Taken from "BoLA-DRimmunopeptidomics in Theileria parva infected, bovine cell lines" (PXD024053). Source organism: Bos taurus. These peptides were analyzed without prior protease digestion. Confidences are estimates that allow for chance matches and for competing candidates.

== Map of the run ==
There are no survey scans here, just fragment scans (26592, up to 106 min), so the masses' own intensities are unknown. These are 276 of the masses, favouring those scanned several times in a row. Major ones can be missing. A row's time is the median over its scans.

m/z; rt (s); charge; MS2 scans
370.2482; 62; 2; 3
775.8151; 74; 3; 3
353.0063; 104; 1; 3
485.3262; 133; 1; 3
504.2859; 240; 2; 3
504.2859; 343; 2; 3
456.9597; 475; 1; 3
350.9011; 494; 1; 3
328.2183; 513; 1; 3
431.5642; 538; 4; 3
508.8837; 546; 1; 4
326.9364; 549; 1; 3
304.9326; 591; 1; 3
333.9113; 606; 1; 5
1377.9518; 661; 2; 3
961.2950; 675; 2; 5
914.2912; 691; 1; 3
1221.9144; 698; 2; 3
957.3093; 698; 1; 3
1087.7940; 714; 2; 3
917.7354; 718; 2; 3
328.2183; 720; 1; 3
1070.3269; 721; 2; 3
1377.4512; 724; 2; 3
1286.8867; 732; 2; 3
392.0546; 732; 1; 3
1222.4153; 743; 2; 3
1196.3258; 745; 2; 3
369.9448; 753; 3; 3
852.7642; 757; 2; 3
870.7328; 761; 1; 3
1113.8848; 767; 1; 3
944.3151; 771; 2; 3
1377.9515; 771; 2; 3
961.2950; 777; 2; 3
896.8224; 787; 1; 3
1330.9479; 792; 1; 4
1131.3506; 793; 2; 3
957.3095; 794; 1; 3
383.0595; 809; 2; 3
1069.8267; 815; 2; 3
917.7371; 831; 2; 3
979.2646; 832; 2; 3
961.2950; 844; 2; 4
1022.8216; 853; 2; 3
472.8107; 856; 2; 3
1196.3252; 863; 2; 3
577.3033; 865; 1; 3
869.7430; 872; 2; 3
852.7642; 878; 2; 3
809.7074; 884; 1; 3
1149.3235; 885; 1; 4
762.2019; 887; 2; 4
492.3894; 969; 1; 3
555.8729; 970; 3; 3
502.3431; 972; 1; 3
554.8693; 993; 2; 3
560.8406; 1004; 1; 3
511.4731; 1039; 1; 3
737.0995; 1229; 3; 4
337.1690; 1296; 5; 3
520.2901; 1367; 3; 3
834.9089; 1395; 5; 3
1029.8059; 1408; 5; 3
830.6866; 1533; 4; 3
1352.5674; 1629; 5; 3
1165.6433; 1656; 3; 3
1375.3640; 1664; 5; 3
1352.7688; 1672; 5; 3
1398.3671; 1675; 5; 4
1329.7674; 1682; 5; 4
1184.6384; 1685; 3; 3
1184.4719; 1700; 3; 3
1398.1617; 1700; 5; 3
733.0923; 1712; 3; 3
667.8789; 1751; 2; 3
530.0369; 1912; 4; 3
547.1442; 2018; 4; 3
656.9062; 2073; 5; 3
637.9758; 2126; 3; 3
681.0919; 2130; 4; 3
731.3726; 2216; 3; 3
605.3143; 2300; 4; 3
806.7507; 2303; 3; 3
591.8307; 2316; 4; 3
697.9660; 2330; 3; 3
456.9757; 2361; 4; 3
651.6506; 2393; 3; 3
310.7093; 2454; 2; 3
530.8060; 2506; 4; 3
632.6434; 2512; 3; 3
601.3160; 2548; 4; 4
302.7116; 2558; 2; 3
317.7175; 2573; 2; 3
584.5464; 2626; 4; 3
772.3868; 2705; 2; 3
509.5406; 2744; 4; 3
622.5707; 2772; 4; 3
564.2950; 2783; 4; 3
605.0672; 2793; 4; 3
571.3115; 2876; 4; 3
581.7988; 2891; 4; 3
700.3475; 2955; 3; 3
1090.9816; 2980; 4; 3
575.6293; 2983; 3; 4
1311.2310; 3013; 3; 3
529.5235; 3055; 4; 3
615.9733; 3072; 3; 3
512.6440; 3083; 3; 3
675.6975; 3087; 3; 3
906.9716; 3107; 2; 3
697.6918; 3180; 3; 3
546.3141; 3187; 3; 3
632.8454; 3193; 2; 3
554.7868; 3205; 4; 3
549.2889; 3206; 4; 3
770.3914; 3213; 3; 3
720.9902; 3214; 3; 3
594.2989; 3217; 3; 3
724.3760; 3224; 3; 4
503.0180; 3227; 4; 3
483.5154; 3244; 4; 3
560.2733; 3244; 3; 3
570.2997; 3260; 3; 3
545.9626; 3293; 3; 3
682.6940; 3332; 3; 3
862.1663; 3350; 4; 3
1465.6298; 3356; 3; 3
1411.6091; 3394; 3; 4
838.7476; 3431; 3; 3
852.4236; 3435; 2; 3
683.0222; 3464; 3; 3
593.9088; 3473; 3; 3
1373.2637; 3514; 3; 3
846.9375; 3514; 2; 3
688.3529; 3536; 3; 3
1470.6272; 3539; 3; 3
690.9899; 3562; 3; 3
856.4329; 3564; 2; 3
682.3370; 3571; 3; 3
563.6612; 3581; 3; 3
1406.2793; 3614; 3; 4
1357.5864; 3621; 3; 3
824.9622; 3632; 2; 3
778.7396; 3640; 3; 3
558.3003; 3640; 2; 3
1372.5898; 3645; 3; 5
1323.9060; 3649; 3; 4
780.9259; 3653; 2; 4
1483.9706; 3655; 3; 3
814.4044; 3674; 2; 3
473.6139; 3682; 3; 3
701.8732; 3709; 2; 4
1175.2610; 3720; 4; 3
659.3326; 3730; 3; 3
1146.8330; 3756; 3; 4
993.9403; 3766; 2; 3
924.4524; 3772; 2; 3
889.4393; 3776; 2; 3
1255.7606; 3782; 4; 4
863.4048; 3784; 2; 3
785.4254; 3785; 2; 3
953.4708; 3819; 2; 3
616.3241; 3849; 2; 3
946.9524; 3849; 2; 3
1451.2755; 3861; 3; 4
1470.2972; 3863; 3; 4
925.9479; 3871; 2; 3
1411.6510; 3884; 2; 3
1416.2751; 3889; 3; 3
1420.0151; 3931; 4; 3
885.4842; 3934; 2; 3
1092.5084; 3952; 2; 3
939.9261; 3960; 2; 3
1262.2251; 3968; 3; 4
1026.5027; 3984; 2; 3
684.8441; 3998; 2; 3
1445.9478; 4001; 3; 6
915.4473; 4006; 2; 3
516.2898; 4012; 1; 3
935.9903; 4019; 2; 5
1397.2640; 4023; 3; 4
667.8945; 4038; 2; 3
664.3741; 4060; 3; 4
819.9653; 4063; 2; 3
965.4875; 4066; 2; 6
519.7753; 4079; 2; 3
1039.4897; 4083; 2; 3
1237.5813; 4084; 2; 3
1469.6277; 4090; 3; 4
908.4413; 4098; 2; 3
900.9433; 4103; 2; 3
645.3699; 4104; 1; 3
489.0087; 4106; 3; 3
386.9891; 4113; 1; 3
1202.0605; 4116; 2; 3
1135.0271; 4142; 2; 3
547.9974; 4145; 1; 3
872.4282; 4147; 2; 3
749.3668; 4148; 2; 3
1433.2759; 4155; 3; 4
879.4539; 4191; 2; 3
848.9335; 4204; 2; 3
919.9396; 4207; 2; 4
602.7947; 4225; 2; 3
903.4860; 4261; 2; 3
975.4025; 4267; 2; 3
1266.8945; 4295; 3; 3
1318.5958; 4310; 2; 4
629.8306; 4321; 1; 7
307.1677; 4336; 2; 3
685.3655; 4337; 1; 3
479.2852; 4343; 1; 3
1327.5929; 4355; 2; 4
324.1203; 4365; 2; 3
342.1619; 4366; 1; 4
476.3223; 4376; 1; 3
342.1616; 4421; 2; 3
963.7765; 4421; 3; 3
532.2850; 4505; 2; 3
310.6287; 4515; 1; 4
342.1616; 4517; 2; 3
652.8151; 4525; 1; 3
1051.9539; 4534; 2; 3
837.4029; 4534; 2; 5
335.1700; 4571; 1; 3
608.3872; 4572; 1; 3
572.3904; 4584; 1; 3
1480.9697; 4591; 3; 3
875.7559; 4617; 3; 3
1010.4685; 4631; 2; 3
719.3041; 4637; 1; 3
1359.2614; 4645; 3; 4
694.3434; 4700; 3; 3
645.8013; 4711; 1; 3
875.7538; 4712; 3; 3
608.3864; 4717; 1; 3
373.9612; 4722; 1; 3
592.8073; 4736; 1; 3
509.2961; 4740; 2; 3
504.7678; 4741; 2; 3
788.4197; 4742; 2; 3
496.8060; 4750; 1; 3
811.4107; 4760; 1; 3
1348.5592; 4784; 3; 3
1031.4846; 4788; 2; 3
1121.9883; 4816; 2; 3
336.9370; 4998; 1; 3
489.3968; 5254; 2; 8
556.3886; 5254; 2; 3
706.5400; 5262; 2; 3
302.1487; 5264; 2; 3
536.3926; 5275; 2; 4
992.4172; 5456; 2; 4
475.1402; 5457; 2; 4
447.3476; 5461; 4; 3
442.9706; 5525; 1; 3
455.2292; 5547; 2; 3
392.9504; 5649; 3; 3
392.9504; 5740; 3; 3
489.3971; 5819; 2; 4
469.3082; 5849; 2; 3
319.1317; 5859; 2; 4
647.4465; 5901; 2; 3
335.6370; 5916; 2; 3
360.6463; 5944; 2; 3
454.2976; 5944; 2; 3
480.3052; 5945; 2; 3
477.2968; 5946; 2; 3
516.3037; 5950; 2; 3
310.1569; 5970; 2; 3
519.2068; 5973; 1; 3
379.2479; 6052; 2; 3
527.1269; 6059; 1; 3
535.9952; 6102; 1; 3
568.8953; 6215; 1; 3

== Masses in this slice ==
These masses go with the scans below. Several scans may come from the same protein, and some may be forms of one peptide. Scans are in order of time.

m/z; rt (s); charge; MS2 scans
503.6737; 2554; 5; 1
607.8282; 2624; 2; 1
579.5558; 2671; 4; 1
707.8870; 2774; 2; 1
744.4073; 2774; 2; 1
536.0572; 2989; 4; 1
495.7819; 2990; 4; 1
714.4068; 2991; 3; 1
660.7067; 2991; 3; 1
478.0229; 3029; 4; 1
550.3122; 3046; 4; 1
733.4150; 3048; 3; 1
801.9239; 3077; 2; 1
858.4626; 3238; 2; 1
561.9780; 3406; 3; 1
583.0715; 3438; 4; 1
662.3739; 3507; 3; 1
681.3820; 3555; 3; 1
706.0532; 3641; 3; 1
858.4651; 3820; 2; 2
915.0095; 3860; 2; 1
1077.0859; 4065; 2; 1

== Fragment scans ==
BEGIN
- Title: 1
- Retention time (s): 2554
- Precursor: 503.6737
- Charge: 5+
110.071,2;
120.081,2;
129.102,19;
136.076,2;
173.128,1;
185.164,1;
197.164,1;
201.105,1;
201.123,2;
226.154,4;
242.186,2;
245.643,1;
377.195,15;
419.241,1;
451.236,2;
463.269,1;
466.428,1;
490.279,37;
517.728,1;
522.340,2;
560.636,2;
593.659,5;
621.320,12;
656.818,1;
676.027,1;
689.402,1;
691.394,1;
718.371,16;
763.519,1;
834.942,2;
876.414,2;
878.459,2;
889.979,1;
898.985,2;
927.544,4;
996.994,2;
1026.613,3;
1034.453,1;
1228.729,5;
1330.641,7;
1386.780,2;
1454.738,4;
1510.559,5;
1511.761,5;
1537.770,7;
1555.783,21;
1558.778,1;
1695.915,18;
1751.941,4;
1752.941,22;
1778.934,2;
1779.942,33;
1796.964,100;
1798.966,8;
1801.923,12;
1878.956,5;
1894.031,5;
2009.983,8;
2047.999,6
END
Peak labels:
b16	1796.964
y4	490.279
b16-NH3	1779.942
b15	1695.915
y6	718.371
y3	377.195
y5	621.320
y18	2047.999
b17	1894.031
int PK	226.154
b2	242.186
b16^2	898.985
y15^2	876.414
int PKPAK	522.340
y4^2	245.643
b16-H2O^2	889.979
b7	763.519
Leading candidate: KLPKPAKPMSQMRMATPMLMRA - 90%
From: Ia antigen-associated invariant chain (CD74, A0A3Q1MEG8)

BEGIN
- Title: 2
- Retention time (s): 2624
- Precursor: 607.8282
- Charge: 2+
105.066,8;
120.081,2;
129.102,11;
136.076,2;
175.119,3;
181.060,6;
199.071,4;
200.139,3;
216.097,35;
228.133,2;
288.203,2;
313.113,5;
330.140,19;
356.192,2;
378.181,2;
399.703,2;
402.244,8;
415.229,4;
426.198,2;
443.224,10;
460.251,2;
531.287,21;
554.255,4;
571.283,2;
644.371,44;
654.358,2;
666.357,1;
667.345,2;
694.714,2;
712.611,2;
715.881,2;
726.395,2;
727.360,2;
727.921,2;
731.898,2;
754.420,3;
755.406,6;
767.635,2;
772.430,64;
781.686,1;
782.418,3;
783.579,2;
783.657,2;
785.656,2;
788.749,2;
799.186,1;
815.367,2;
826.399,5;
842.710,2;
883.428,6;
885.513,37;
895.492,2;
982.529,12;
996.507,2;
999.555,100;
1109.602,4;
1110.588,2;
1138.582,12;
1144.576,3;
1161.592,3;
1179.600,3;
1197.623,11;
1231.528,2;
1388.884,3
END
Peak labels:
y8	999.555
y6	772.430
y5	644.371
y7	885.513
b2	216.097
y4	531.287
b3	330.140
y8-NH3	982.529
b4	443.224
y3	402.244
y6-NH3	755.406
b3-NH3	313.113
a4	415.229
b2-NH3	199.071
b5-NH3	554.255
y9-H2O	1109.602
y6-H2O	754.420
int NL-CO	200.139
y1	175.119
int QNL	356.192
y2	288.203
y9-NH3	1110.588
b5	571.283
int NL	228.133
b4-NH3	426.198
b6-NH3	667.345
b6-H2O	666.357
Leading candidate: SQNLQLENLR - 99%
From: Ia antigen-associated invariant chain (CD74, A0A3Q1MEG8)

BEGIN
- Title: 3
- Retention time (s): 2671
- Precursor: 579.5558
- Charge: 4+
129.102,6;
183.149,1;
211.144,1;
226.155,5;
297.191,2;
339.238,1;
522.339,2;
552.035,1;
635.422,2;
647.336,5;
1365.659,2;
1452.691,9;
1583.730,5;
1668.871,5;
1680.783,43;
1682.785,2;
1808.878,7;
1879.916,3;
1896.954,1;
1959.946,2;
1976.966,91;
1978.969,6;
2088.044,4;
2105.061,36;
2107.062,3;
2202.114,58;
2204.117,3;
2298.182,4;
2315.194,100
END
Peak labels:
precursor	2315.194
y17	1976.966
y19	2202.114
y14	1680.783
y18	2105.061
y12	1452.691
y15	1808.878
y13	1583.730
b15	1668.871
int PK	226.155
y5	647.336
y18-NH3	2088.044
y16	1879.916
int KPA	297.191
b6	635.422
int PKPAK	522.339
y11	1365.659
y17-NH3	1959.946
a2	183.149
b2	211.144
b3	339.238
b17	1896.954
Leading candidate: LPKPAKPMSQMRMATPMLMR - 99%
From: Ia antigen-associated invariant chain (CD74, A0A3Q1MEG8)

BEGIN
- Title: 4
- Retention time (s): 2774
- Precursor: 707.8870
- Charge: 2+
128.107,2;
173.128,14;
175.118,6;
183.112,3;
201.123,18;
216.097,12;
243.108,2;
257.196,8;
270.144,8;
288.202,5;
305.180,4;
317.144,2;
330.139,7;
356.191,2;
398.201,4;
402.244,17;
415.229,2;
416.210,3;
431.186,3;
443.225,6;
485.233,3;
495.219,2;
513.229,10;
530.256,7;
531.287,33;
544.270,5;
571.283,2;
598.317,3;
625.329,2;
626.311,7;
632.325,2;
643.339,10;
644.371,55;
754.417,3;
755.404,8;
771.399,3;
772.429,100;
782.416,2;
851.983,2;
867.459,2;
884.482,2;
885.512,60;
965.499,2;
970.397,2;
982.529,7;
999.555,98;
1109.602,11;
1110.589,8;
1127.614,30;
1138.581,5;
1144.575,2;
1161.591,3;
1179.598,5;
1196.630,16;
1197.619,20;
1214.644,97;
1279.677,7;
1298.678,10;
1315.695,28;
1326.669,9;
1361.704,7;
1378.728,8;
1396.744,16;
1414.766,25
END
Against scan 2, the neutral mass is about 200.12 Da heavier. Shared peaks include scan 2's y1, y2, y3, y4, y5, y6, y7 and y8. Shifted by that mass: that scan's b2 to 416.210 (b4 here), b3 to 530.256 (b5 here), b4 to 643.339 (b6 here), b5 to 771.399 (b7 here).
Peak labels:
y6	772.429
y8	999.555
y10	1214.644
y7	885.512
y5	644.371
y4	531.287
y9	1127.614
y11	1315.695
precursor	1414.766
y10-NH3	1197.619
b2	201.123
y3	402.244
y10-H2O	1196.630
a2	173.128
int SQ	216.097
y9-H2O	1109.602
b5-NH3	513.229
b6	643.339
y9-NH3	1110.589
y6-NH3	755.404
b3-H2O	270.144
y8-NH3	982.529
b6-NH3	626.311
b5	530.256
int SQN	330.139
int SQNL	443.225
y1	175.118
y2	288.202
b4-H2O	398.201
b2-H2O	183.112
b4	416.210
int TSQN	431.186
int QLEN	485.233
y6-H2O	754.417
b7	771.399
b6-H2O	625.329
int TSQ	317.144
b8	884.482
int QN	243.108
b8-NH3	867.459
int QNL	356.191
Leading candidate: VTSQNLQLENLR - 99%
From: Ia antigen-associated invariant chain (CD74, A0A3Q1MEG8)

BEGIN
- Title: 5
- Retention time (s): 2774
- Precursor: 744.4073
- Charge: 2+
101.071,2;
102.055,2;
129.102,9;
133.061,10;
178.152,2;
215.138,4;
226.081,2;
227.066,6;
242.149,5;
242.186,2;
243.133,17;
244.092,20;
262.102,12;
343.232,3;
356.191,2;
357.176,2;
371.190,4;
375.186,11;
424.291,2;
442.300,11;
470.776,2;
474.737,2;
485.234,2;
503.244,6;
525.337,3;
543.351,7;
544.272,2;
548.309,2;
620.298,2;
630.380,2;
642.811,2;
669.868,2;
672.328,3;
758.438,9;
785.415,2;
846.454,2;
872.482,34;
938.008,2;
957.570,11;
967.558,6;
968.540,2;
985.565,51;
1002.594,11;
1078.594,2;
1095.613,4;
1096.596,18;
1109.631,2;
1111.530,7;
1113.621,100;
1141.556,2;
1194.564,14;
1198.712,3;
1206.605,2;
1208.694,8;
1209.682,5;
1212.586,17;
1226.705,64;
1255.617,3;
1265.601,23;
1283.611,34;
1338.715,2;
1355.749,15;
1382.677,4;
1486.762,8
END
Peak labels:
b10	1113.621
b11	1226.705
b9	985.565
b8	872.482
y2-H2O	244.092
b10-NH3	1096.596
int LE	243.133
b12	1355.749
y2	262.102
b4	442.300
a9	957.570
y3	375.186
y1	133.061
b7	758.438
b11-H2O	1208.694
b5	543.351
y4	503.244
b9-H2O	967.558
b11-NH3	1209.682
int LQ	242.149
int LT	215.138
b10-H2O	1095.613
int QLE	371.190
a11	1198.712
b3	343.232
b5-H2O	525.337
b12-NH3	1338.715
b2	242.186
y4-H2O	485.234
b10-H2O^2	548.309
b9-NH3	968.540
y3-H2O	357.176
Q immonium	101.071
int QNL	356.191
b4-H2O	424.291
b12-NH3^2	669.868
b6	630.380
E immonium	102.055
Leading candidate: KLTVTSQNLQLEN - 99%
From: Ia antigen-associated invariant chain (CD74, A0A3Q1MEG8)
Further peaks fit a co-eluting peptide: GSHSLRYFYTAVS (2+), giving b9 1111.530, y10 1206.605, b11 1283.611, b12 1382.677

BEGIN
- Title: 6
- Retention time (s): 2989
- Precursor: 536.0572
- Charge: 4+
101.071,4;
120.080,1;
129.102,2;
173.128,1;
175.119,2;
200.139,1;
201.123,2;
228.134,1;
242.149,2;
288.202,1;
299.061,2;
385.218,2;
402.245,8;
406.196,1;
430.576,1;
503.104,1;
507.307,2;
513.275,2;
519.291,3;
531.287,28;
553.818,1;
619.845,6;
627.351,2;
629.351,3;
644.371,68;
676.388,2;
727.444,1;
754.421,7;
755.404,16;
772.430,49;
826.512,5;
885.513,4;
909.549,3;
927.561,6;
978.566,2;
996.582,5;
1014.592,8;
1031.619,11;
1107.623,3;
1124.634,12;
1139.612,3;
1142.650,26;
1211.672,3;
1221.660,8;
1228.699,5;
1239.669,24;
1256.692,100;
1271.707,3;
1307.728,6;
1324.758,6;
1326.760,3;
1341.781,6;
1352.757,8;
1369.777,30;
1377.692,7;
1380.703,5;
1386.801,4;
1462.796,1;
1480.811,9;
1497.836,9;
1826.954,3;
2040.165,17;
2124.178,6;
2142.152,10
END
Against scan 4, the neutral mass is about 726.44 Da heavier. The peaks in common include that scan's y1, y2, y3, y4, y5, y6 and y7. Moved by the same mass: scan 4's b2 to 927.561 (b8 here), b4 to 1142.650 (b10 here), b5 to 1256.692 (b11 here), b6 to 1369.777 (b12 here), b7 to 1497.836 (b13 here).
Peak labels:
b11	1256.692
y5	644.371
y6	772.430
b12	1369.777
y4	531.287
b10	1142.650
b11-NH3	1239.669
y6-NH3	755.404
b10-H2O	1124.634
b13	1497.836
b13-NH3	1480.811
b9	1014.592
y3	402.245
b12-NH3	1352.757
y6-H2O	754.421
a12	1341.781
b8	927.561
b11-H2O^2	619.845
b7	826.512
b9-H2O	996.582
a11	1228.699
y7	885.513
Q immonium	101.071
b8-H2O	909.549
y4-H2O	513.275
y1	175.119
b3	385.218
b12-H2O^2	676.388
int TV	201.123
int LQ	242.149
y5-NH3	627.351
int NL	228.134
y2	288.202
b6	727.444
int NL-CO	200.139
int TV-CO	173.128
Leading candidate: RLDKLTVTSQNLQLENLR - 99%
From: Ia antigen-associated invariant chain (CD74, A0A3Q1MEG8)

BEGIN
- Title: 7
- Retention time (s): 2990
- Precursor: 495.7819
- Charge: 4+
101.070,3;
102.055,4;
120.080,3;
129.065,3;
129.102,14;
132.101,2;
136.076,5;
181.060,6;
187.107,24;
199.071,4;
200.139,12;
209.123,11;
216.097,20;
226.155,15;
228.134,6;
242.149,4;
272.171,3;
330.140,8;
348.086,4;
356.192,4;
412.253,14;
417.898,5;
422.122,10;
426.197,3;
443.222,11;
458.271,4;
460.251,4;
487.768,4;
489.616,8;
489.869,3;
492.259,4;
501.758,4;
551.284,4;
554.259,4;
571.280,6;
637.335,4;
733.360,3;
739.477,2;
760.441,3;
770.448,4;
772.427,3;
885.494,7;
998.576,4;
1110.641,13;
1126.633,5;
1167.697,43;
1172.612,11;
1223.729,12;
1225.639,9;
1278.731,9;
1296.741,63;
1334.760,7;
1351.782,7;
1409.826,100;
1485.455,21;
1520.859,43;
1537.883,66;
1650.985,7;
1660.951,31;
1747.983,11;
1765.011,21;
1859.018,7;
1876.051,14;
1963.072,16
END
Compared with scan 2, this peptide measures about 765.46 Da heavier. The peaks in common include scan 2's b2, b3, b4 and b5. Shifted by that mass: that scan's y3 to 1167.697 (y10 here), y4 to 1296.741 (y11 here), y5 to 1409.826 (y12 here), y6 to 1537.883 (y13 here), y8 to 1765.011 (y15 here).
Peak labels:
y12	1409.826
y13	1537.883
y11	1296.741
y13-NH3	1520.859
y10	1167.697
y2	187.107
y15	1765.011
b2	216.097
int PK	226.155
y4	412.253
y16-NH3	1876.051
int NL-CO	200.139
y15-NH3	1747.983
b4	443.222
y11-H2O	1278.731
b3	330.140
int NL	228.134
b5	571.280
int LQ	242.149
b5-NH3	554.259
E immonium	102.055
int QNL	356.192
b2-NH3	199.071
b4-NH3	426.197
Q immonium	101.070
y13-H2O^2	760.441
Leading candidate: SQNLQLENLRMKLPKPA - 99%
From: Ia antigen-associated invariant chain (CD74, A0A3Q1MEG8)

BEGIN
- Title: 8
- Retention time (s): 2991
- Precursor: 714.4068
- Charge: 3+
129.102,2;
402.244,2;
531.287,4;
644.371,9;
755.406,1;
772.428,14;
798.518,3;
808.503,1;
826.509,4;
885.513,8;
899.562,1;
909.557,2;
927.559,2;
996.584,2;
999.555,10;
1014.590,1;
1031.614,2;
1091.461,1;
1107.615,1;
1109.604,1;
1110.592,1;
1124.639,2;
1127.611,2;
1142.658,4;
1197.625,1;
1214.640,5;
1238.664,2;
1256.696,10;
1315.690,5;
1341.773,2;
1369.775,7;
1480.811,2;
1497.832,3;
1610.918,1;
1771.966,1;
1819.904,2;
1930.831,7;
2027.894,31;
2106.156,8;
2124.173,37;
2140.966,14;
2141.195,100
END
Same neutral mass as scan 6, in a different charge state and at about the same time. The peaks in common include scan 6's b11, b12, b13, y3, y4, y5, y6 and y7.
Peak labels:
precursor	2141.195
y6	772.428
y8	999.555
b11	1256.696
y5	644.371
y7	885.513
b12	1369.775
y10	1214.640
y11	1315.690
b10	1142.658
y4	531.287
b7	826.509
a7	798.518
b13	1497.832
y9	1127.611
b8	927.559
b9-H2O	996.584
a12	1341.773
b13-NH3	1480.811
y3	402.244
b10-H2O	1124.639
y10-NH3	1197.625
y9-NH3	1110.592
b14	1610.918
b9	1014.590
b7-H2O	808.503
a8	899.562
y6-NH3	755.406
y9-H2O	1109.604
Leading candidate: RLDKLTVTSQNLQLENLR - 99%
From: Ia antigen-associated invariant chain (CD74, A0A3Q1MEG8)

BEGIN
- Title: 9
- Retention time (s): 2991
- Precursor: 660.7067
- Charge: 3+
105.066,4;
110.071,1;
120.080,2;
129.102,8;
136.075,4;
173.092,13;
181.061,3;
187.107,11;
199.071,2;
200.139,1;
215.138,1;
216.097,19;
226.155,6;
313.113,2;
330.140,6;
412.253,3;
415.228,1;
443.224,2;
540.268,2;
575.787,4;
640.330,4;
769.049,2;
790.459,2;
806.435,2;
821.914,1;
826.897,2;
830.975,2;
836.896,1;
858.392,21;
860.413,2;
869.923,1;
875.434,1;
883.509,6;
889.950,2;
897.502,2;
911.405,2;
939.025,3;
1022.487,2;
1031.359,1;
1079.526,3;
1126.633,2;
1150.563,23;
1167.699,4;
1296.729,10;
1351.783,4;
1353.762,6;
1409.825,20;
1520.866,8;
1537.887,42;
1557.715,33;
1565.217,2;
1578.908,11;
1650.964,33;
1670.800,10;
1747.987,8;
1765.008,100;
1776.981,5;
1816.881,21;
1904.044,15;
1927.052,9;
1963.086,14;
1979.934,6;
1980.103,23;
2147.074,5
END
Same neutral mass as scan 7, at another charge and at about the same time. Shared peaks include scan 7's b3, b4, y2, y4, y10, y12, y13 and y15.
Peak labels:
y15	1765.008
y13	1537.887
y14	1650.964
precursor	1980.103
y12	1409.825
b2	216.097
y2	187.107
y15-NH3	1747.987
y13-NH3	1520.866
b3	330.140
int PK	226.155
b15-NH3	1776.981
y10	1167.699
y4	412.253
b2-NH3	199.071
b4	443.224
b15^2	897.502
b3-NH3	313.113
a4	415.228
Leading candidate: SQNLQLENLRMKLPKPA - 99%
From: Ia antigen-associated invariant chain (CD74, A0A3Q1MEG8)

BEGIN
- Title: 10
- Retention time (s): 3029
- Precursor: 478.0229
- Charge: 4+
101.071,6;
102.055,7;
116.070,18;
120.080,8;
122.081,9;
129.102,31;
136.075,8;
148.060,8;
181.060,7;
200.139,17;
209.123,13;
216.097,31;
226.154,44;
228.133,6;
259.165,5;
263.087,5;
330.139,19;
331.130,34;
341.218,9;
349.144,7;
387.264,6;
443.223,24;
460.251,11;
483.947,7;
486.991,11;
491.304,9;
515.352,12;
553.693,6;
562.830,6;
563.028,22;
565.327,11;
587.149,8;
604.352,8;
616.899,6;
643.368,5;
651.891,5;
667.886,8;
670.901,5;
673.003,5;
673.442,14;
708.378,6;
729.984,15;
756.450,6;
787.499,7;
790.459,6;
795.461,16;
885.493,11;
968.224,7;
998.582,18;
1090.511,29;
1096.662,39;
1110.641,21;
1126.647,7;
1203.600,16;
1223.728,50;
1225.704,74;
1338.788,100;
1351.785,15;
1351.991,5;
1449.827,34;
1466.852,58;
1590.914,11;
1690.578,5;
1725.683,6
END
Against scan 9, this peptide measures about 71.04 Da lighter. Shared peaks include that scan's b2, b3 and b4. Moved by the same mass: scan 9's y2 to 116.070 (y1 here), y4 to 341.218 (y3 here), y10 to 1096.662 (y9 here), y12 to 1338.788 (y11 here), y13 to 1466.852 (y12 here).
Peak labels:
y11	1338.788
y10	1225.704
y12	1466.852
y2-H2O	226.154
y9	1096.662
y12-NH3	1449.827
b2	216.097
b4	443.223
b3	330.139
y1	116.070
int NL-CO	200.139
y14^3	565.327
y3	341.218
y10-H2O^2	604.352
E immonium	102.055
int NL	228.133
Q immonium	101.071
Leading candidate: SQNLQLENLRMKLPKP - 98%
From: Ia antigen-associated invariant chain (CD74, A0A3Q1MEG8)

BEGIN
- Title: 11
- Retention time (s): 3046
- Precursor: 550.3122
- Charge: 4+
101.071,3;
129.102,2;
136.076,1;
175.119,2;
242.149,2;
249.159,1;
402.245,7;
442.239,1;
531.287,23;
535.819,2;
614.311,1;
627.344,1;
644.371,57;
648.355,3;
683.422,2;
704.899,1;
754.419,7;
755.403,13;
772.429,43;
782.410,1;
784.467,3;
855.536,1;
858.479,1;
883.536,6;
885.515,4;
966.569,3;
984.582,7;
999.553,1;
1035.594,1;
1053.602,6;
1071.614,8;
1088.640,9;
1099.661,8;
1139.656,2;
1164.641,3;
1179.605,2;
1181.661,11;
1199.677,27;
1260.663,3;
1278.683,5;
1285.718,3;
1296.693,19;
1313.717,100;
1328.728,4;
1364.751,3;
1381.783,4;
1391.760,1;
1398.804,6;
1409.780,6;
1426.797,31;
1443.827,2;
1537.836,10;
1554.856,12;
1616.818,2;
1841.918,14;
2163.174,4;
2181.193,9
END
Relative to scan 6, the neutral mass is about 57.02 Da heavier. The peaks in common include scan 6's y1, y3, y4, y5, y6 and y7. Moved by the same mass: scan 6's b3 to 442.239 (b4 here), b6 to 784.467 (b7 here), b7 to 883.536 (b8 here), b8 to 984.582 (b9 here), b9 to 1071.614 (b10 here).
Peak labels:
b12	1313.717
y5	644.371
y6	772.429
b13	1426.797
b11	1199.677
y4	531.287
b12-NH3	1296.693
y6-NH3	755.403
b14	1554.856
b11-H2O	1181.661
b14-NH3	1537.836
b10	1071.614
b9	984.582
y3	402.245
y6-H2O	754.419
b13-NH3	1409.780
b10-H2O	1053.602
b8	883.536
a13	1398.804
y7	885.515
b9-H2O	966.569
b12-H2O^2	648.355
a12	1285.718
Q immonium	101.071
b7	784.467
b6	683.422
y1	175.119
int LQ	242.149
a8	855.536
y5-NH3	627.344
b4	442.239
y8	999.553
b13-H2O^2	704.899
Leading candidate: GRLDKLTVTSQNLQLENLR - 98%
From: Ia antigen-associated invariant chain (CD74, A0A3Q1MEG8)

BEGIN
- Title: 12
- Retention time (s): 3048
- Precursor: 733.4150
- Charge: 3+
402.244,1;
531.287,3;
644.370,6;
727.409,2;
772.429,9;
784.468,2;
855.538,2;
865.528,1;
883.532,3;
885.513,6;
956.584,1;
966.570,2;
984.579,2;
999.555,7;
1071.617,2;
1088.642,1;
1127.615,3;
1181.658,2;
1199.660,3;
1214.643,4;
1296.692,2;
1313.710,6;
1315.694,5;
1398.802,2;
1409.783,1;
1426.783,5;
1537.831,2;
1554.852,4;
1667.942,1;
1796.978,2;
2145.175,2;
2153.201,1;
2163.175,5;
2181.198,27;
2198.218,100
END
Same neutral mass as scan 11, in a different charge state and at about the same time. Shared peaks include that scan's b13, b14, y3, y4, y5, y6, y7 and y8.
Peak labels:
precursor	2198.218
y6	772.429
y8	999.555
b12	1313.710
y7	885.513
y5	644.370
y11	1315.694
b13	1426.783
b14	1554.852
y10	1214.643
b8	883.532
y9	1127.615
y4	531.287
b11	1199.660
a8	855.538
a13	1398.802
b9	984.579
b9-H2O	966.570
b12-NH3	1296.692
b10	1071.617
b16	1796.978
precursor-H2O^3	727.409
b14-NH3	1537.831
b11-H2O	1181.658
b7	784.468
b13-NH3	1409.783
y3	402.244
b8-H2O	865.528
b15	1667.942
a9	956.584
Leading candidate: GRLDKLTVTSQNLQLENLR - 99%
From: Ia antigen-associated invariant chain (CD74, A0A3Q1MEG8)

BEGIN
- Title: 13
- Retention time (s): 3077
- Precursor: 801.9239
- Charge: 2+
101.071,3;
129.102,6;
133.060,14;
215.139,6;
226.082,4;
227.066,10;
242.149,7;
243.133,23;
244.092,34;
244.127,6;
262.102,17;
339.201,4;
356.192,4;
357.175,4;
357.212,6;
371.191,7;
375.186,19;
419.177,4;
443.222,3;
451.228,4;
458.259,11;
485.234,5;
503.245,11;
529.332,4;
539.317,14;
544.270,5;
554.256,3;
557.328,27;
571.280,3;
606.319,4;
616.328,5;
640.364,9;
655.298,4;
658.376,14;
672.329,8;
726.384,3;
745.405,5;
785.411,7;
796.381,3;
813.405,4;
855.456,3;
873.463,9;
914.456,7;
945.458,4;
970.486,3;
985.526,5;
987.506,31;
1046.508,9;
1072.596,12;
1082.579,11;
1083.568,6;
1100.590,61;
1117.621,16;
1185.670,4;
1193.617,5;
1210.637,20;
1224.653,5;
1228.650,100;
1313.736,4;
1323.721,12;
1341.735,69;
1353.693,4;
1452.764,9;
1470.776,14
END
Against scan 5, this peptide measures about 115.03 Da heavier. Recurring here: that scan's y1, y2, y3 and y4. Shifted by that mass: scan 5's b2 to 357.212 (b3 here), b3 to 458.259 (b4 here), b4 to 557.328 (b5 here), b5 to 658.376 (b6 here), b6 to 745.405 (b7 here).
Peak labels:
b11	1228.650
b12	1341.735
b10	1100.590
y2-H2O	244.092
b9	987.506
b5	557.328
int LE	243.133
b11-H2O	1210.637
y3	375.186
y2	262.102
b13	1470.776
y1	133.060
b6	658.376
b5-H2O	539.317
b12-H2O	1323.721
a10	1072.596
b4	458.259
b10-H2O	1082.579
y4	503.245
b6-H2O	640.364
b8	873.463
y9	1046.508
b13-H2O	1452.764
int QLE	371.191
int LQ	242.149
int LT	215.139
b3	357.212
b10-NH3	1083.568
b2	244.127
y4-H2O	485.234
b7	745.405
y5	616.328
a12	1313.736
b3-H2O	339.201
y8	945.458
y3-H2O	357.175
b11-NH3^2	606.319
a5	529.332
int QNL	356.192
b8-H2O	855.456
Q immonium	101.071
b9-NH3	970.486
int SQNL	443.222
Leading candidate: DKLTVTSQNLQLEN - 99%
From: Ia antigen-associated invariant chain (CD74, A0A3Q1MEG8)

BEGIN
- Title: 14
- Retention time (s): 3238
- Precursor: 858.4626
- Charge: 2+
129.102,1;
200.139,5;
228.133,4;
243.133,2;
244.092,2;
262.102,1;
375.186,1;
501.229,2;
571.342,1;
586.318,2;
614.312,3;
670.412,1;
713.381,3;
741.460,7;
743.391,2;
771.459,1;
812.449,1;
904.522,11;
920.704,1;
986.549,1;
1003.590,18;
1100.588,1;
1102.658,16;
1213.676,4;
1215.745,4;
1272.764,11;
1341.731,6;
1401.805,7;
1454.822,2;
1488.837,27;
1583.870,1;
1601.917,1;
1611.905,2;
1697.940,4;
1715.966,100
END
Against scan 13, the neutral mass is about 113.08 Da heavier. Recurring here: scan 13's y2 and y3. Shifted by that mass: scan 13's b4 to 571.342 (b5 here), b5 to 670.412 (b6 here), b6 to 771.459 (b7 here), b8 to 986.549 (b9 here), b9 to 1100.588 (b10 here).
Peak labels:
b12	1341.731
b11	1213.676
b13	1454.822
y2-H2O	244.092
b6	670.412
b10	1100.588
y3	375.186
y2	262.102
b14	1583.870
b7	771.459
b9	986.549
b5	571.342
Leading candidate: LDKLTVTSQNLQLEN - 90%
From: Ia antigen-associated invariant chain (CD74, A0A3Q1MEG8)
Further peaks fit a co-eluting peptide: NISEGLVVYPKVIER (2+), giving b2 228.133, b5 501.229, b6 614.312, b7 713.381, y6 741.460, b8 812.449, y7 904.522, y8 1003.590, y9 1102.658, y10 1215.745, y11 1272.764, y12 1401.805, y13 1488.837, y14 1601.917

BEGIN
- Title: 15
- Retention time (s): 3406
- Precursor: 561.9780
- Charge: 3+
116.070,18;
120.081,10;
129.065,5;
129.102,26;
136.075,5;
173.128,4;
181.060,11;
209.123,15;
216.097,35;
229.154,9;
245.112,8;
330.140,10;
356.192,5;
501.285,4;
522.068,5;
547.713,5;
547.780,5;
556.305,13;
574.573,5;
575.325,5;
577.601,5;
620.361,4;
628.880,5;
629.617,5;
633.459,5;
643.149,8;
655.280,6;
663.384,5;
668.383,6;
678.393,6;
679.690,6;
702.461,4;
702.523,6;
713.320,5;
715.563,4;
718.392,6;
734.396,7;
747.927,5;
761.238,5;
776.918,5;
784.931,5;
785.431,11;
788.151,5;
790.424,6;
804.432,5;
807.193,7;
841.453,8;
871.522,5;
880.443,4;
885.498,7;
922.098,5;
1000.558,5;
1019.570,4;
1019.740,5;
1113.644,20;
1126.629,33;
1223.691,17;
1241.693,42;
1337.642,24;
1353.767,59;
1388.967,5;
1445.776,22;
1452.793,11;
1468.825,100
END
Compared with scan 10, the neutral mass is about 225.15 Da lighter. Shared peaks include that scan's b2, b3 and y1. Shifted by that mass: that scan's y9 to 871.522 (y7 here), y10 to 1000.558 (y8 here), y11 to 1113.644 (y9 here), y12 to 1241.693 (y10 here).
Peak labels:
y12	1468.825
y10	1241.693
b2	216.097
y9	1113.644
y1	116.070
y10-H2O	1223.691
precursor-NH3^3	556.305
b3	330.140
y2	229.154
y8	1000.558
int QNL	356.192
b13^2	784.931
y7	871.522
Leading candidate: SQNLQLENLRMKLP - 98%
From: Ia antigen-associated invariant chain (CD74, A0A3Q1MEG8)

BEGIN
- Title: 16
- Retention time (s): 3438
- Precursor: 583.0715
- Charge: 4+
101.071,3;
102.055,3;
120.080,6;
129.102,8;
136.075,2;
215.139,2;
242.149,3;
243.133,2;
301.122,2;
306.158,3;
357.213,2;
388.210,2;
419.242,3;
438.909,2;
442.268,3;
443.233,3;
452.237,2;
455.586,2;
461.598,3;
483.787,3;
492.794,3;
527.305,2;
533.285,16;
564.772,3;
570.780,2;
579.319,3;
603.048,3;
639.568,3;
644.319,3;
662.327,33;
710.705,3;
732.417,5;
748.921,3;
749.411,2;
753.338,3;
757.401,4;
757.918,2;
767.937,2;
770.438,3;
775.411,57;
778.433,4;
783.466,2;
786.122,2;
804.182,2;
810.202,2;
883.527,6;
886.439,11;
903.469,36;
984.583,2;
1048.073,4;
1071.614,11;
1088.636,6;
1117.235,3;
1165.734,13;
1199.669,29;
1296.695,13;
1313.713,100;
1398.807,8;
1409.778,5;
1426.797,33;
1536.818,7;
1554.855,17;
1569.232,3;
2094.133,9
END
Against scan 12, the neutral mass is about 131.03 Da heavier. Recurring here: scan 12's b8, b9, b10, b11, b12, b13 and b14. Shifted by that mass: that scan's y3 to 533.285 (y4 here), y4 to 662.327 (y5 here), y5 to 775.411 (y6 here), y6 to 903.469 (y7 here).
Peak labels:
b12	1313.713
y6	775.411
y7	903.469
b13	1426.797
y5	662.327
b11	1199.669
b14	1554.855
y4	533.285
b12-NH3	1296.695
y7-NH3	886.439
b10	1071.614
a13	1398.807
b8	883.527
b13-NH3	1409.778
y6-H2O	757.401
b8^2	442.268
Q immonium	101.071
y7-H2O^2	443.233
b9^2	492.794
y5-H2O	644.319
E immonium	102.055
y2	306.158
b9-H2O^2	483.787
y3	419.242
int LQ	242.149
b10-H2O^2	527.305
b9	984.583
int LE	243.133
int LT	215.139
int LDK	357.213
y6^2	388.210
y7^2	452.237
Leading candidate: GRLDKLTVTSQNLQLENLRM - 99%
From: Ia antigen-associated invariant chain (CD74, A0A3Q1MEG8)

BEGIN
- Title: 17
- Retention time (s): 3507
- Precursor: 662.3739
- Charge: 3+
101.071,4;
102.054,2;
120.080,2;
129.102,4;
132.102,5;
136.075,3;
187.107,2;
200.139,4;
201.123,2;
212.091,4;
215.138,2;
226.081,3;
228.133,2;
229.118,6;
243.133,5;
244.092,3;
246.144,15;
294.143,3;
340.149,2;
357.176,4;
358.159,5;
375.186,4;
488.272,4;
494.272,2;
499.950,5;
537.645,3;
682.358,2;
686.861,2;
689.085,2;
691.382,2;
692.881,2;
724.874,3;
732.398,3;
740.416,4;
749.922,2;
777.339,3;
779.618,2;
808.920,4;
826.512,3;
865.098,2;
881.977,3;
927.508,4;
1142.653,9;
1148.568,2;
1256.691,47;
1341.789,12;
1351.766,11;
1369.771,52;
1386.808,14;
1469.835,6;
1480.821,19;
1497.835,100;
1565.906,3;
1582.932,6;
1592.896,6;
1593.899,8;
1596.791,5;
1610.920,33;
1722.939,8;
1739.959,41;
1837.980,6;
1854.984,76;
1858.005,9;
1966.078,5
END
Relative to scan 8, the neutral mass is about 156.10 Da lighter. Recurring here: that scan's b7, b10, b11, b12, b13 and b14. Moved by the same mass: scan 8's y3 to 246.144 (y2 here), y4 to 375.186 (y3 here), y5 to 488.272 (y4 here).
Peak labels:
b13	1497.835
b12	1369.771
b11	1256.691
b15	1739.959
b14	1610.920
b13-NH3	1480.821
y2	246.144
a12	1341.789
b12-H2O	1351.766
b10	1142.653
b14-NH3	1593.899
b15-NH3	1722.939
a13	1469.835
y2-NH3	229.118
b14-H2O	1592.896
a14	1582.932
int LE	243.133
y3-NH3	358.159
y1	132.102
y3-H2O	357.176
y3	375.186
b13-H2O^2	740.416
b16^2	927.508
y4	488.272
Q immonium	101.071
b7	826.512
int EN	244.092
int EN-H2O	226.081
E immonium	102.054
y2-H2O	228.133
int LT	215.138
int TV	201.123
Leading candidate: RLDKLTVTSQNLQLENL - 99%
From: Ia antigen-associated invariant chain (CD74, A0A3Q1MEG8)

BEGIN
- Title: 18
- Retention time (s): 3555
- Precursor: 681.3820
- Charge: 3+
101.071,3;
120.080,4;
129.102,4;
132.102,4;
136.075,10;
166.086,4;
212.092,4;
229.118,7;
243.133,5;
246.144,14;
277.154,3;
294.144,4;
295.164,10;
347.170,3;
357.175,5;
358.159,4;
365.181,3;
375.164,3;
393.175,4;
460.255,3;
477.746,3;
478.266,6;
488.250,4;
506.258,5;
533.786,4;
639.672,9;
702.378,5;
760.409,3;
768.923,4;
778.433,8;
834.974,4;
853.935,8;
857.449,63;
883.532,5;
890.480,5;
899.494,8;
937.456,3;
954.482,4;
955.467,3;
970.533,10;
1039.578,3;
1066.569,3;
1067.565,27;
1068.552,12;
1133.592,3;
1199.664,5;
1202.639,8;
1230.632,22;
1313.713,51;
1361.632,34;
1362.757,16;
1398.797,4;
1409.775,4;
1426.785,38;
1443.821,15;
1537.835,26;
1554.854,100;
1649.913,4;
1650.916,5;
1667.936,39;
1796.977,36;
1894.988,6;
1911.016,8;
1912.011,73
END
Compared with scan 17, this peptide measures about 57.02 Da heavier. Recurring here: that scan's y1 and y2. Shifted by that mass: scan 17's b7 to 883.532 (b8 here), b10 to 1199.664 (b11 here), b11 to 1313.713 (b12 here), b12 to 1426.785 (b13 here), b13 to 1554.854 (b14 here).
Peak labels:
b14	1554.854
b12	1313.713
b15	1667.936
b13	1426.785
b16	1796.977
b14-NH3	1537.835
y2	246.144
b17	1911.016
y2-NH3	229.118
b8	883.532
y3-H2O	357.175
int LE	243.133
b16-NH3^2	890.480
b15-NH3	1650.916
b11	1199.664
b13-NH3	1409.775
b15-H2O	1649.913
y1	132.102
y8-NH3	954.482
a13	1398.797
b14-H2O^2	768.923
y3-NH3	358.159
b5-NH3^2	277.154
Q immonium	101.071
Leading candidate: GRLDKLTVTSQNLQLENL - 90%
From: Ia antigen-associated invariant chain (CD74, A0A3Q1MEG8)

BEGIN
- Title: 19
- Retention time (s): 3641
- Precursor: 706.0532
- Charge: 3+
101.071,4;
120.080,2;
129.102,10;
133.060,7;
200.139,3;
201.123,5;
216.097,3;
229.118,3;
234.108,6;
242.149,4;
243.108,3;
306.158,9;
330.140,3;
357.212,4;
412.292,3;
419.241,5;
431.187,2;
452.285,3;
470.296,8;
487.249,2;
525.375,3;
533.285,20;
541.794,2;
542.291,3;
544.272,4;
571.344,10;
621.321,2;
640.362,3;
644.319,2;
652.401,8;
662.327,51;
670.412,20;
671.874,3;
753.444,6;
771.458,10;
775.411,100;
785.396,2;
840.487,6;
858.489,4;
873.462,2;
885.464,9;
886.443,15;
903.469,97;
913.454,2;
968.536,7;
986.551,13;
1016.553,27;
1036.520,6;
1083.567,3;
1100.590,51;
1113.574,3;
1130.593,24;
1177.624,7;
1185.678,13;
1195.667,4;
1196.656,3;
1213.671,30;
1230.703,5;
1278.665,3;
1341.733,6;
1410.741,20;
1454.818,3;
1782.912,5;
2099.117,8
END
Against scan 16, this peptide measures about 213.12 Da lighter. Recurring here: scan 16's y2, y3, y4, y5, y6 and y7. Moved by the same mass: scan 16's b8 to 670.412 (b6 here), b9 to 771.458 (b7 here), b10 to 858.489 (b8 here), b11 to 986.551 (b9 here), b12 to 1100.590 (b10 here).
Peak labels:
y6	775.411
y7	903.469
y5	662.327
b10	1100.590
b11	1213.671
y8	1016.553
y9	1130.593
b6	670.412
y4	533.285
y7-NH3	886.443
a11	1185.678
b9	986.551
b7	771.458
b5	571.344
y7-H2O	885.464
y2	306.158
b6-H2O	652.401
b4	470.296
b9-H2O	968.536
b12	1341.733
b7-H2O	753.444
b8-H2O	840.487
y3	419.241
a2	201.123
Q immonium	101.071
b8	858.489
b11-H2O	1195.667
b3	357.212
int LQ	242.149
int SQ	216.097
y9-NH3	1113.574
b10-NH3	1083.567
b11-NH3	1196.656
b10-NH3^2	542.291
b13	1454.818
b2	229.118
int QN	243.108
b4-H2O	452.285
int SQN	330.140
int TSQN	431.187
y10-NH3^2	621.321
b10-H2O^2	541.794
y5-H2O	644.319
Leading candidate: LDKLTVTSQNLQLENLRM - 99%
From: Ia antigen-associated invariant chain (CD74, A0A3Q1MEG8)

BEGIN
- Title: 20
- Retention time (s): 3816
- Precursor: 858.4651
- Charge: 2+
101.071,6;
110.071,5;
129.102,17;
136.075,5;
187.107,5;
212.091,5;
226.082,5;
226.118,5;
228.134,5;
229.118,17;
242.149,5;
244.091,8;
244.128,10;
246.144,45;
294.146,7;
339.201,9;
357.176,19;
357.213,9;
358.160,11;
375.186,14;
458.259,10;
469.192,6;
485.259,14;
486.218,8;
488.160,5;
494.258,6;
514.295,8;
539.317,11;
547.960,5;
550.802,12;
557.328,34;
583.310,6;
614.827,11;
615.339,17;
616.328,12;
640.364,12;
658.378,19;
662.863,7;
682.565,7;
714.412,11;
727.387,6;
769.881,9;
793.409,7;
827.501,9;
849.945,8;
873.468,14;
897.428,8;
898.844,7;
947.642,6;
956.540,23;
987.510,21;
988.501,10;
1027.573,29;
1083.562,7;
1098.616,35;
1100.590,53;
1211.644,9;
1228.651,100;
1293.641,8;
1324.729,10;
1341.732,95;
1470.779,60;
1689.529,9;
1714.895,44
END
Against scan 13, this peptide measures about 113.08 Da heavier. Recurring here: scan 13's b5, b6, b8, b9, b10, b11, b12 and b13. Shifted by that mass: that scan's y1 to 246.144 (y2 here), y2 to 375.186 (y3 here), y4 to 616.328 (y5 here).
Peak labels:
b11	1228.651
b12	1341.732
b13	1470.779
b10	1100.590
y2	246.144
b5	557.328
b9	987.510
b6	658.378
y3-H2O	357.176
y2-NH3	229.118
y3	375.186
b8	873.468
y5	616.328
b10^2	550.802
b6-H2O	640.364
b5-H2O	539.317
y3-NH3	358.160
b11^2	614.827
b2	244.128
b4	458.259
b3	357.213
b3-H2O	339.201
precursor-NH3^2	849.945
int EN	244.091
b10-NH3	1083.562
b12-NH3^2	662.863
Q immonium	101.071
b9^2	494.258
y2-H2O	228.134
int EN-H2O	226.082
int LQ	242.149
b2-H2O	226.118
Leading candidate: DKLTVTSQNLQLENL - 98%
From: Ia antigen-associated invariant chain (CD74, A0A3Q1MEG8)

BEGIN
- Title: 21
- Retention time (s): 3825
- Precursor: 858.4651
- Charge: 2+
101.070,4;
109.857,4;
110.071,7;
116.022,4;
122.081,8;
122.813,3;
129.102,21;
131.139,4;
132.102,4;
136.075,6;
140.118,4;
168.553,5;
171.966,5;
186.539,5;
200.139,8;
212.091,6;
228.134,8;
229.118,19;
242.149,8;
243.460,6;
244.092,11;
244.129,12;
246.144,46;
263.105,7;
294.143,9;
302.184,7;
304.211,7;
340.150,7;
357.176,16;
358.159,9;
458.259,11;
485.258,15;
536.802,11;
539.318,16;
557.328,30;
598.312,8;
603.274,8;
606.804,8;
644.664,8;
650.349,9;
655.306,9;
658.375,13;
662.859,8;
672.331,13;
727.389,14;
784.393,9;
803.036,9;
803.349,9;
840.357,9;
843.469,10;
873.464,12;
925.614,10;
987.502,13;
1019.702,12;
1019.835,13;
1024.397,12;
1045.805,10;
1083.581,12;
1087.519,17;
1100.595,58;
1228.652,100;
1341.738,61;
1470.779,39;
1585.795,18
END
Same precursor as scan 20 and at about the same time. The peaks in common include scan 20's b6, b8, b9, b10, b11, b12, b13 and y2.
Peak labels:
b11	1228.652
b12	1341.738
b10	1100.595
y2	246.144
b13	1470.779
b5	557.328
y2-NH3	229.118
y3-H2O	357.176
b5-H2O	539.318
b9-H2O^2	485.258
b7-H2O	727.389
b6	658.375
b9	987.502
b2	244.129
b8	873.464
int EN	244.092
b4	458.259
b14-NH3^2	784.393
y3-NH3	358.159
b12-NH3^2	662.859
y2-H2O	228.134
y5-H2O	598.312
int LQ	242.149
Q immonium	101.070
y1	132.102
Leading candidate: DKLTVTSQNLQLENL - 99%
From: Ia antigen-associated invariant chain (CD74, A0A3Q1MEG8)

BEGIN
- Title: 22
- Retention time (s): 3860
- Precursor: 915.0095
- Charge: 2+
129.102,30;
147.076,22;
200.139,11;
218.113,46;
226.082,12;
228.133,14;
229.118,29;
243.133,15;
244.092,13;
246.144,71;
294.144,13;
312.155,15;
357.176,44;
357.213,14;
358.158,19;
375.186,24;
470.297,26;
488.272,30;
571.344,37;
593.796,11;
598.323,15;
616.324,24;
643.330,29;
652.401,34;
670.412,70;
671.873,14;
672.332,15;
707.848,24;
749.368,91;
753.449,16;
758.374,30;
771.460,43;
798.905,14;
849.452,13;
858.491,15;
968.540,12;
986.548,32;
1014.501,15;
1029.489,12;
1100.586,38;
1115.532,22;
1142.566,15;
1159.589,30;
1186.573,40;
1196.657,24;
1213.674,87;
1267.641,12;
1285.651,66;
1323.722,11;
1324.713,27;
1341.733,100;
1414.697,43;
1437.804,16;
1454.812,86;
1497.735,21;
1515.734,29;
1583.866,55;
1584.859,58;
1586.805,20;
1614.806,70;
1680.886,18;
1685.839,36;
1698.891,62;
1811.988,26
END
Compared with scan 20, this peptide measures about 113.09 Da heavier. Shared peaks include scan 20's y2, y3 and y5. Shifted by that mass: scan 20's b2 to 357.213 (b3 here), b3 to 470.297 (b4 here), b4 to 571.344 (b5 here), b5 to 670.412 (b6 here), b6 to 771.460 (b7 here).
Peak labels:
b12	1341.733
b11	1213.674
b13	1454.812
y2	246.144
b6	670.412
y15-NH3	1698.891
b14 13C	1584.859
b14	1583.866
y3-H2O	357.176
b7	771.460
b10	1100.586
b5	571.344
b6-H2O	652.401
b9	986.548
y4	488.272
y10	1159.589
b2	229.118
b12-NH3	1324.713
b4	470.297
y3	375.186
y5	616.324
b11-NH3	1196.657
y3-NH3	358.158
b15-NH3	1680.886
b13-NH3	1437.804
b7-H2O	753.449
y10-NH3	1142.566
int LE	243.133
y5-H2O	598.323
b8	858.491
y2-H2O	228.133
b3	357.213
int EN	244.092
b15^2	849.452
b9-H2O	968.540
int EN-H2O	226.082
b12-H2O	1323.722
Leading candidate: LDKLTVTSQNLQLENL - 99%
From: Ia antigen-associated invariant chain (CD74, A0A3Q1MEG8)

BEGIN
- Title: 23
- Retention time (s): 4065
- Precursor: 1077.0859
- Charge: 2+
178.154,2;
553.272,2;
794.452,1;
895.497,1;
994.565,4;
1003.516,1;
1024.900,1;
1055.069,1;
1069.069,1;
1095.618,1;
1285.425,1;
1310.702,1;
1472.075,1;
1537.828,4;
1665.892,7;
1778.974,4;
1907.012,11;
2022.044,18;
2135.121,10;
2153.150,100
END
Against scan 18, this peptide measures about 111.03 Da heavier. Shifted by that mass: scan 18's b8 to 994.565 (b9 here), b11 to 1310.702 (b12 here), b13 to 1537.828 (b14 here), b14 to 1665.892 (b15 here), b15 to 1778.974 (b16 here).
Peak labels:
precursor	2153.150
b18	2022.044
b15	1665.892
b16	1778.974
b9	994.565
b14	1537.828
b5	553.272
b10	1095.618
b12	1310.702
b8	895.497
b7	794.452
Leading candidate: [Gln->pyro-Glu]-QGRLDKLTVTSQNLQLENL - 99%
From: Ia antigen-associated invariant chain (CD74, A0A3Q1MEG8)

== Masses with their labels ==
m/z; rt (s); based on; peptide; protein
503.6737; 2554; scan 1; KLPKPAKPMSQMRMATPMLMRA; CD74
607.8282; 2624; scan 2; SQNLQLENLR; CD74
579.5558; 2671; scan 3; LPKPAKPMSQMRMATPMLMR; CD74
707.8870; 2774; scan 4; VTSQNLQLENLR; CD74
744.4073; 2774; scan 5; KLTVTSQNLQLEN; CD74
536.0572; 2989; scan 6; RLDKLTVTSQNLQLENLR; CD74
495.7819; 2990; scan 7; SQNLQLENLRMKLPKPA; CD74
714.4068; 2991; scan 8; RLDKLTVTSQNLQLENLR; CD74
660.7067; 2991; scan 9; SQNLQLENLRMKLPKPA; CD74
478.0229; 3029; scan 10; SQNLQLENLRMKLPKP; CD74
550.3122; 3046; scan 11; GRLDKLTVTSQNLQLENLR; CD74
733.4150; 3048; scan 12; GRLDKLTVTSQNLQLENLR; CD74
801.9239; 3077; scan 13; DKLTVTSQNLQLEN; CD74
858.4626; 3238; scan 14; LDKLTVTSQNLQLEN; CD74
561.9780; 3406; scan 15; SQNLQLENLRMKLP; CD74
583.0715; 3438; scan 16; GRLDKLTVTSQNLQLENLRM; CD74
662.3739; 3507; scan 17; RLDKLTVTSQNLQLENL; CD74
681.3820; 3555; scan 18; GRLDKLTVTSQNLQLENL; CD74
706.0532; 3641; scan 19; LDKLTVTSQNLQLENLRM; CD74
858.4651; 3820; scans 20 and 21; DKLTVTSQNLQLENL; CD74
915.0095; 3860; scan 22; LDKLTVTSQNLQLENL; CD74
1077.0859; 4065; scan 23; [Gln->pyro-Glu]-QGRLDKLTVTSQNLQLENL; CD74

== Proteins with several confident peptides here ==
- Scans 1, 2, 3, 4, 5, 6, 7, 8, 9, 10, 11, 12, 13, 14, 15, 16, 17, 18, 19, 20, 21, 22 and 23: 19 peptides of Ia antigen-associated invariant chain (CD74, A0A3Q1MEG8). These scans cover residues 59-101 of its 268 residues.